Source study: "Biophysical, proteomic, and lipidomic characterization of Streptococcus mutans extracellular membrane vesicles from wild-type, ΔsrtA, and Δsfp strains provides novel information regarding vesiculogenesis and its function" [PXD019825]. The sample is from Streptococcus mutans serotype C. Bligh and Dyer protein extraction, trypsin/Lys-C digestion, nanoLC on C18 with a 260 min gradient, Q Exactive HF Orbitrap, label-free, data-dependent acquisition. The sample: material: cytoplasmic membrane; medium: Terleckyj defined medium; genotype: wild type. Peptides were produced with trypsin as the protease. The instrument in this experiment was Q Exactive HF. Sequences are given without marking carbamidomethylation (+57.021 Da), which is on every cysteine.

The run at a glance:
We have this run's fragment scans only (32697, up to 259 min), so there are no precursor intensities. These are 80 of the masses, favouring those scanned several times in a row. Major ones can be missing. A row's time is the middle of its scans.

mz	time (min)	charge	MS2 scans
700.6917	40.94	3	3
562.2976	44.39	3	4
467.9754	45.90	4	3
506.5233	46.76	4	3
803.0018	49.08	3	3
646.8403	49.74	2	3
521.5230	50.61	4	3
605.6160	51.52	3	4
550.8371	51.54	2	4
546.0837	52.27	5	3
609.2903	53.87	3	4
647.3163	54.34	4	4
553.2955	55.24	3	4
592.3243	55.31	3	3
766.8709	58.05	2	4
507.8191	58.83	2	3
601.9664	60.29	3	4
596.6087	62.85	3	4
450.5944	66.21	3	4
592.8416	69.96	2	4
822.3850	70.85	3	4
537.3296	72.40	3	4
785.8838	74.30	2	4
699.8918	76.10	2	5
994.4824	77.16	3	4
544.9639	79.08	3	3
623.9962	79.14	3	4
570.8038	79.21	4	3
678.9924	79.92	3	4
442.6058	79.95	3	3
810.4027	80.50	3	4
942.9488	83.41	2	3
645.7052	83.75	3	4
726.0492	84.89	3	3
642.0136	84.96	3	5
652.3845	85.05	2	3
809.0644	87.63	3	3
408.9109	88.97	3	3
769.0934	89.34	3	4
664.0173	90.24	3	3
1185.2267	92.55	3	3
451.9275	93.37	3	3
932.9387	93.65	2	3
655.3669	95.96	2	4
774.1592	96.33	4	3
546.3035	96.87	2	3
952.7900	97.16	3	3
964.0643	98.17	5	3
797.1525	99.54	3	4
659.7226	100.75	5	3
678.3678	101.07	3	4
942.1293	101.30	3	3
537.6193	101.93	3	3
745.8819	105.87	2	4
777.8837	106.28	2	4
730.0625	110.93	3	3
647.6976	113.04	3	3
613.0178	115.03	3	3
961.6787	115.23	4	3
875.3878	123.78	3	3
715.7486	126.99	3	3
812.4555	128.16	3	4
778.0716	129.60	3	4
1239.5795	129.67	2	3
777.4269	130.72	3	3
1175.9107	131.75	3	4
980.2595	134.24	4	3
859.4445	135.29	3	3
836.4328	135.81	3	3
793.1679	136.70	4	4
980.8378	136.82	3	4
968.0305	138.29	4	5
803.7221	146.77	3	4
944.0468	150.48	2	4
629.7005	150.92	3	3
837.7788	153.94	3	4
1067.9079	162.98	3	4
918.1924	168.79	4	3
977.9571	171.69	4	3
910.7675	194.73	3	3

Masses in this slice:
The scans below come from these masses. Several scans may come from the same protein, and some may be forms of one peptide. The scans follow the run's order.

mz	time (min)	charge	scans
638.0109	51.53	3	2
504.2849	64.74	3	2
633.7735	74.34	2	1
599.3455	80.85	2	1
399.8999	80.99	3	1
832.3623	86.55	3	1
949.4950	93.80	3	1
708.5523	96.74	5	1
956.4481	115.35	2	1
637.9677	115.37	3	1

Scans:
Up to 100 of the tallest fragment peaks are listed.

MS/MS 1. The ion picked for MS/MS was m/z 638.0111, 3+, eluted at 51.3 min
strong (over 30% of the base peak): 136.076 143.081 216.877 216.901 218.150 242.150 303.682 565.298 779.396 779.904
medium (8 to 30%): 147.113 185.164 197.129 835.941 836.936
Fragment ions: 147.113 -> y1+ +K | 218.150 -> y2+ +A | 565.298 -> y5+ +PSY | 779.396 -> y14++ | 835.941 -> y15++ +L | 143.081 -> b2+ +AA | 242.150 -> b3+ +V | 136.076 -> immonium Y | 779.904 -> y14++ 13C
Suggested sequence: AAVLYADRVTTVSPSYAK
Posterior probability: 90%

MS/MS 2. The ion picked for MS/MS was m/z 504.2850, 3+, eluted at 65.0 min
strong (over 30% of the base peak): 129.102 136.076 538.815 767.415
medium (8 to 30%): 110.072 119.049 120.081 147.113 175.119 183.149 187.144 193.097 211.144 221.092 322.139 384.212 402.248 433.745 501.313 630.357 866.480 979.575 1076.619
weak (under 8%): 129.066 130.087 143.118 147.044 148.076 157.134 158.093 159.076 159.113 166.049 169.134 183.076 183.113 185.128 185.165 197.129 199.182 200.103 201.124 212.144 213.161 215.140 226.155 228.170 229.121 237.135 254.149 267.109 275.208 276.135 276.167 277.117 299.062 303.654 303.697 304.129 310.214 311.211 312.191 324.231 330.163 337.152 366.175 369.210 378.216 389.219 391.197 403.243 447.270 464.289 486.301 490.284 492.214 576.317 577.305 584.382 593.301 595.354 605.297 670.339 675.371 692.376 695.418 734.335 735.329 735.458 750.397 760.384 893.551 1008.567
Fragment ions: 175.119 -> y1+ +R | 402.248 -> y4+ +GGL | 501.313 -> y5+ +V | 630.357 -> y6+ +E | 767.415 -> y7+ +H | 384.212 -> y7++ | 866.480 -> y8+ +V | 433.745 -> y8++ | 979.575 -> y9+ +L | 490.284 -> y9++ | 1076.619 -> y10+ +P | 538.815 -> y10++ | 595.354 -> y11++ +L | 221.092 -> b2+ +YG | 322.139 -> b3+ +T | 158.093 -> y1-NH3+ | 750.397 -> y7-NH3+ | 304.129 -> b3-H2O+ | 193.097 -> a2+ | 159.076 -> internal-GT | 183.149 -> internal-LP-CO | 185.165 -> internal-LV-CO | 187.144 -> internal-TL-CO | 197.129 -> internal-TL-H2O | 211.144 -> internal-LP | 213.161 -> internal-LV | 215.140 -> internal-TL | 237.135 -> internal-VH | 267.109 -> internal-HE | 310.214 -> internal-PLV | 312.191 -> internal-TLP | 366.175 -> internal-VHE | 369.210 -> internal-GTLP | 447.270 -> internal-PLVH | 576.317 -> internal-PLVHE | 110.072 -> immonium H | 136.076 -> immonium Y
Suggested sequence: YGTLPLVHEVGGLR
Posterior probability: 99%

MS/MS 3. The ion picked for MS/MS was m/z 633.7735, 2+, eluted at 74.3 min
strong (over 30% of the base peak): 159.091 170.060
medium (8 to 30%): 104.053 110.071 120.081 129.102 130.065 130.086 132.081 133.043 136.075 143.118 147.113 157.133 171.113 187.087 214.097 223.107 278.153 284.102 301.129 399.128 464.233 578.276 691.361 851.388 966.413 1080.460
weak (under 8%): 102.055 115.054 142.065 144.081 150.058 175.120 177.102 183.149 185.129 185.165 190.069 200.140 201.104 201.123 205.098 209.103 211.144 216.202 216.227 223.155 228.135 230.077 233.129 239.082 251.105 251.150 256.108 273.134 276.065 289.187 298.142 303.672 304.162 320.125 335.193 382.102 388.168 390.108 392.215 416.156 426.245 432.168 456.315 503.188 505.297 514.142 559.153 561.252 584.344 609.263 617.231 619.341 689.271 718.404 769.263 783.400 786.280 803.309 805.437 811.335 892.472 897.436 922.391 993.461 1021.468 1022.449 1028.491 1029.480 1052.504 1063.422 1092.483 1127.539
Fragment ions: 147.113 -> y1+ +K | 278.153 -> y2+ +M | 464.233 -> y3+ +W | 578.276 -> y4+ +N | 691.361 -> y5+ +L | 851.388 -> y6+ +C | 966.413 -> y7+ +D | 1080.460 -> y8+ +N | 301.129 -> b2+ +WN | 416.156 -> b3+ +D | 689.271 -> b5+ +CL | 803.309 -> b6+ +N | 129.102 -> y1-H2O+ | 130.086 -> y1-NH3+ | 561.252 -> y4-NH3+ | 284.102 -> b2-NH3+ | 399.128 -> b3-NH3+ | 786.280 -> b6-NH3+ | 273.134 -> a2+ | 200.140 -> internal-LN-CO | 228.135 -> internal-LN | 230.077 -> internal-ND | 276.065 -> internal-DC | 388.168 -> internal-CLN | 390.108 -> internal-NDC | 432.168 -> internal-NWM | 503.188 -> internal-NDCL | 104.053 -> immonium M | 133.043 -> immonium C(cam) | 159.091 -> immonium W
Suggested sequence: WNDCLNWMK
Posterior probability: 99%
Probably mixed in: ALAETDFVCSSVNIGSTK [z=3] - 185.129 -> b2+ | 335.193 -> y3+ | 392.215 -> y4+ | 505.297 -> y5+ | 619.341 -> y6+ | 805.437 -> y8+ | 892.472 -> y9+ | 1052.504 -> y10+

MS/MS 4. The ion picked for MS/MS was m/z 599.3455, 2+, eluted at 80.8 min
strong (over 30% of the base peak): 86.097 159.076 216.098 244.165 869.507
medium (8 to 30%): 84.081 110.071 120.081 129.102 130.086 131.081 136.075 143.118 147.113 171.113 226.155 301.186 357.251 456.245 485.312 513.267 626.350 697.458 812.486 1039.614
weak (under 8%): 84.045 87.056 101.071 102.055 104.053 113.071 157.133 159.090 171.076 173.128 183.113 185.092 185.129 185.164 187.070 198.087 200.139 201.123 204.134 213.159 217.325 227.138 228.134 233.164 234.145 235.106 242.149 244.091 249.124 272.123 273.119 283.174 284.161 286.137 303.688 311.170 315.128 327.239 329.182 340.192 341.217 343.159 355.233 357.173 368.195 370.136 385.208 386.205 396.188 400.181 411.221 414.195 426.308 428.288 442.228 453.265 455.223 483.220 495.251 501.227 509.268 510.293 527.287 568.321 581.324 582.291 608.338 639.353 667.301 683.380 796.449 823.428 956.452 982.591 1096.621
Fragment ions: 147.113 -> y1+ +K | 244.165 -> y2+ +P | 357.251 -> y3+ +L | 428.288 -> y4+ +A | 485.312 -> y5+ +G | 697.458 -> y7+ +VI | 812.486 -> y8+ +D | 869.507 -> y9+ +G | 982.591 -> y10+ +L | 1039.614 -> y11+ +G | 159.076 -> b2+ +TG | 216.098 -> b3+ +G | 329.182 -> b4+ +L | 386.205 -> b5+ +G | 501.227 -> b6+ +D | 129.102 -> y1-H2O+ | 130.086 -> y1-NH3+ | 226.155 -> y2-H2O+ | 227.138 -> y2-NH3+ | 198.087 -> b3-H2O+ | 311.170 -> b4-H2O+ | 368.195 -> b5-H2O+ | 483.220 -> b6-H2O+ | 582.291 -> b7-H2O+ | 823.428 -> b10-H2O+ | 131.081 -> a2+ | 301.186 -> a4+ | 143.118 -> internal-GL-CO | 157.133 -> internal-AL-CO | 171.113 -> internal-GL | 185.129 -> internal-AL | 185.164 -> internal-VI-CO | 213.159 -> internal-VI | 228.134 -> internal-GGL | 242.149 -> internal-IGA | 272.123 -> internal-GDV | 286.137 -> internal-LGD | 341.217 -> internal-VIGA | 343.159 -> internal-GLGD | 355.233 -> internal-IGAL | 385.208 -> internal-LGDV | 84.081 -> immonium K-NH3 | 86.097 -> immonium L/I
Suggested sequence: TGGLGDVIGALPK
Posterior probability: 99%

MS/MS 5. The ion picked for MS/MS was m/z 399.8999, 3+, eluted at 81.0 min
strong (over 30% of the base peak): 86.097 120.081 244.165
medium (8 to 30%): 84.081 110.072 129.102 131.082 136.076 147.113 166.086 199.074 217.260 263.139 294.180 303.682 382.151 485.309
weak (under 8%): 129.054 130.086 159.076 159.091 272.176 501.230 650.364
Same neutral mass as scan 4, at another charge and at about the same time. Shared peaks include that scan's b2+, b6+, y1+, y2+ and y5+.
Fragment ions: 147.113 -> y1+ +K | 244.165 -> y2+ +P | 485.309 -> y5+ +GAL | 159.076 -> b2+ +TG | 501.230 -> b6+ | 129.102 -> y1-H2O+ | 130.086 -> y1-NH3+ | 131.082 -> a2+ | 84.081 -> immonium K-NH3 | 86.097 -> immonium L/I
Suggested sequence: TGGLGDVIGALPK
Posterior probability: 90%

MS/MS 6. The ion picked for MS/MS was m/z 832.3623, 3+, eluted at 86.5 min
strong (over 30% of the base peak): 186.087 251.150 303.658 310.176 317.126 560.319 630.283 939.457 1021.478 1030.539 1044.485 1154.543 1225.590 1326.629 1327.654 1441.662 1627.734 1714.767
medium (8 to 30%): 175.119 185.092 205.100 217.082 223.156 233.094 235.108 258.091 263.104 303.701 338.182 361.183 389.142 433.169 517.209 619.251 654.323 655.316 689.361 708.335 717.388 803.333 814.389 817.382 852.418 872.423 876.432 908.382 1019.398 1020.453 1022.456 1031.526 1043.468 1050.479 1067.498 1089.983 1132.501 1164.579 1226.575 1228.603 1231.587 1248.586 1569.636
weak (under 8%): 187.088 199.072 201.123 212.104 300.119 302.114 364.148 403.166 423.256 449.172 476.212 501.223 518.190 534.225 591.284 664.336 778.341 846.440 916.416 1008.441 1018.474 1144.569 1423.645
Fragment ions: 310.176 -> y2+ +YK | 423.256 -> y3+ +L | 560.319 -> y4+ +H | 689.361 -> y5+ +E | 852.418 -> y6+ +Y | 939.457 -> y7+ +S | 1154.543 -> y9+ +SQ | 1225.590 -> y10+ +A | 1326.629 -> y11+ +T | 1441.662 -> y12+ +D | 1627.734 -> y13+ +W | 1714.767 -> y14+ +S | 1089.983 -> y18++ | 186.087 -> b2+ +NA | 317.126 -> b3+ +M | 1050.479 -> y8-NH3+ | 1423.645 -> y12-H2O+ | 199.072 -> internal-TD-H2O | 205.100 -> internal-MT-CO | 217.082 -> internal-TD | 223.156 -> internal-HL-CO | 233.094 -> internal-MT | 235.108 -> internal-FS | 251.150 -> internal-HL | 263.104 -> internal-DF | 302.114 -> internal-WD | 364.148 -> internal-TDF | 389.142 -> internal-SWD | 449.172 -> internal-MTTD
Suggested sequence: NAMTTDFSWDTASQSYEHLYK
Posterior probability: 99%

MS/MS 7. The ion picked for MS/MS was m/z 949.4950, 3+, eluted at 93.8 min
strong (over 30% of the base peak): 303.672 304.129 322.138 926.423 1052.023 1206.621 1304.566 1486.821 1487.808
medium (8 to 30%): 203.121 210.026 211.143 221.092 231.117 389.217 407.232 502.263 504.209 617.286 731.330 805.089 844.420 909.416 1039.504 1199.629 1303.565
Against scan 2, this peptide measures about 1335.63 Da heavier. The peaks in common include scan 2's b2+ and b3+. Moved by the same mass, divided by the ion's charge: that scan's y7++ to 1052.023 (y18++ here), y10++ to 1206.621 (y21++ here).
Fragment ions: 926.423 -> y7+ | 1039.504 -> y8+ +I | 1052.023 -> y18++ | 1206.621 -> y21++ +PLV | 221.092 -> b2+ +YG | 322.138 -> b3+ +T | 304.129 -> b3-H2O+ | 211.143 -> internal-LP | 504.209 -> internal-PYNE
Suggested sequence: YGTLPLVHEVGGLRDTVIPYNEFEK
Posterior probability: 90%

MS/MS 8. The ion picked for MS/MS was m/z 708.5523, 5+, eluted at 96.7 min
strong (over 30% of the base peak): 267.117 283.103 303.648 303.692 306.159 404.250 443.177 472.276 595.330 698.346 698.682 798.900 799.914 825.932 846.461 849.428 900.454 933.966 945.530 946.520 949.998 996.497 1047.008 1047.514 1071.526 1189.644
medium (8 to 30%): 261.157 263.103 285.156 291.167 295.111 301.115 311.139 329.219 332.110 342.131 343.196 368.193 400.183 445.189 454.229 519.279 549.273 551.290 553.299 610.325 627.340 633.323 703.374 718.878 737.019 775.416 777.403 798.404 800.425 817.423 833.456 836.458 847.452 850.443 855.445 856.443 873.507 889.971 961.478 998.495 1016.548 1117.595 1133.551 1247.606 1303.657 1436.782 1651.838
Fragment ions: 291.167 -> y3+ +SGK | 404.250 -> y4+ +L | 519.279 -> y5+ +D | 849.428 -> y8+ +SKD | 996.497 -> y9+ +F | 1133.551 -> y10+ +H | 1303.657 -> y12+ +AV | 777.403 -> y14++ +HL | 825.932 -> y15++ +P | 933.966 -> y17++ +TD | 998.495 -> y18++ +E | 1047.008 -> y19++ +P | 698.346 -> y19+++ | 627.340 -> b7+ | 855.445 -> b9+ +ID | 1071.526 -> b11+ +TD | 817.423 -> y15-NH3++ | 553.299 -> b6-NH3+ | 610.325 -> b7-NH3+ | 285.156 -> internal-NGI | 332.110 -> internal-DTD | 342.131 -> internal-DPE | 343.196 -> internal-SGVV | 400.183 -> internal-NGID | 443.177 -> internal-DPET | 445.189 -> internal-IDTD | 698.682 -> y19+++ 13C | 1047.514 -> y19++ 13C
Suggested sequence: LSGVVNGIDTDLFDPETDPHLAVHFSKDDLSGK
Posterior probability: 90%

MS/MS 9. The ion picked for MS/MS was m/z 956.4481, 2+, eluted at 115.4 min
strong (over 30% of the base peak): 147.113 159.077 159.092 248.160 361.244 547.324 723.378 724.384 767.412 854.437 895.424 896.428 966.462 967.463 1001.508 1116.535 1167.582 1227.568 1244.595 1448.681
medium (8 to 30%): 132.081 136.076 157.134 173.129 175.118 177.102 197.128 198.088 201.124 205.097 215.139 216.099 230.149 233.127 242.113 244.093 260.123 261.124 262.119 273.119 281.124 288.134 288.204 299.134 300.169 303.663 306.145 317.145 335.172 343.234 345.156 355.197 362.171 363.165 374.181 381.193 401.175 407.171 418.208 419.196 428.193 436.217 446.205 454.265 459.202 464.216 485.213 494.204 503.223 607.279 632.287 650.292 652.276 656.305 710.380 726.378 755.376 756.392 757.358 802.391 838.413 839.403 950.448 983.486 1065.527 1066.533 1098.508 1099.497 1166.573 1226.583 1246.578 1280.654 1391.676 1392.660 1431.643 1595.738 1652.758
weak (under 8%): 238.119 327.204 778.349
Fragment ions: 147.113 -> y1+ +K | 248.160 -> y2+ +T | 361.244 -> y3+ +L | 547.324 -> y4+ +W | 710.380 -> y5+ +Y | 767.412 -> y6+ +G | 854.437 -> y7+ +S | 1001.508 -> y8+ +F | 1116.535 -> y9+ +D | 1244.595 -> y10+ +Q | 1391.676 -> y11+ +F | 1448.681 -> y12+ +G | 1595.738 -> y13+ +F | 1652.758 -> y14+ +G | 159.077 -> b2+ +TG | 260.123 -> b3+ +T | 317.145 -> b4+ +G | 464.216 -> b5+ +F | 230.149 -> y2-H2O+ | 343.234 -> y3-H2O+ | 983.486 -> y8-H2O+ | 1099.497 -> y9-NH3+ | 1226.583 -> y10-H2O+ | 1227.568 -> y10-NH3+ | 1431.643 -> y12-NH3+ | 242.113 -> b3-H2O+ | 299.134 -> b4-H2O+ | 446.205 -> b5-H2O+ | 503.223 -> b6-H2O+ | 650.292 -> b7-H2O+ | 778.349 -> b8-H2O+ | 436.217 -> a5+ | 177.102 -> internal-GF-CO | 197.128 -> internal-LT-H2O | 198.088 -> internal-GTG-H2O | 205.097 -> internal-GF | 215.139 -> internal-LT | 216.099 -> internal-GTG | 244.093 -> internal-QD | 262.119 -> internal-GFG | 288.134 -> internal-TGF-H2O | 300.169 -> internal-WL | 306.145 -> internal-TGF | 363.165 -> internal-GTGF | 407.171 -> internal-GYW | 494.204 -> internal-SGYW | 136.076 -> immonium Y | 159.092 -> immonium W
Suggested sequence: TGTGFGFQDFSGYWLTK
Posterior probability: 99%

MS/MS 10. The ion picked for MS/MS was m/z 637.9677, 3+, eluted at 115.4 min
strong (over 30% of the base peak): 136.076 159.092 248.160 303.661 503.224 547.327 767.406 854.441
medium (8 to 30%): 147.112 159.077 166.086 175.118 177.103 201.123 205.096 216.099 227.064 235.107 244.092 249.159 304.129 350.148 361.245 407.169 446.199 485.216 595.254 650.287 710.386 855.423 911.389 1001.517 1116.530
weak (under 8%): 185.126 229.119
The same neutral mass as scan 9, in a different charge state and at about the same time. Recurring here: scan 9's y2+, y3+, y4+, y5+, y6+, y7+, y8+ and y9+.
Fragment ions: 147.112 -> y1+ +K | 248.160 -> y2+ +T | 361.245 -> y3+ +L | 547.327 -> y4+ +W | 710.386 -> y5+ +Y | 767.406 -> y6+ +G | 854.441 -> y7+ +S | 1001.517 -> y8+ +F | 1116.530 -> y9+ +D | 159.077 -> b2+ +TG | 911.389 -> b9+ | 446.199 -> b5-H2O+ | 503.224 -> b6-H2O+ | 650.287 -> b7-H2O+ | 177.103 -> internal-GF-CO | 205.096 -> internal-GF | 216.099 -> internal-GTG | 235.107 -> internal-FS | 244.092 -> internal-QD | 350.148 -> internal-YW | 407.169 -> internal-GYW | 136.076 -> immonium Y | 159.092 -> immonium W
Suggested sequence: TGTGFGFQDFSGYWLTK
Posterior probability: 99%

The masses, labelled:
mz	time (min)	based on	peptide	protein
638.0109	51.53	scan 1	AAVLYADRVTTVSPSYAK	glgA
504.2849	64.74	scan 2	YGTLPLVHEVGGLR	glgA
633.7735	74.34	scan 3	WNDCLNWMK	glgA
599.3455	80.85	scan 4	TGGLGDVIGALPK	glgA
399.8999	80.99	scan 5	TGGLGDVIGALPK	glgA
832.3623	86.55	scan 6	NAMTTDFSWDTASQSYEHLYK	glgA
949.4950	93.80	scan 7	YGTLPLVHEVGGLRDTVIPYNEFEK	glgA
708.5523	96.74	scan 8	LSGVVNGIDTDLFDPETDPHLAVHFSKDDLSGK	glgA
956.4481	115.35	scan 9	TGTGFGFQDFSGYWLTK	glgA
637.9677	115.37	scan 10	TGTGFGFQDFSGYWLTK	glgA

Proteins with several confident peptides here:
- Scans 1, 2, 3, 4, 5, 6, 7, 8, 9 and 10: 8 peptides of Glycogen synthase (glgA, Q8CWX0). These scans cover residues 16-28, 194-220, 242-274, 390-431 and 453-473 of its 476 residues.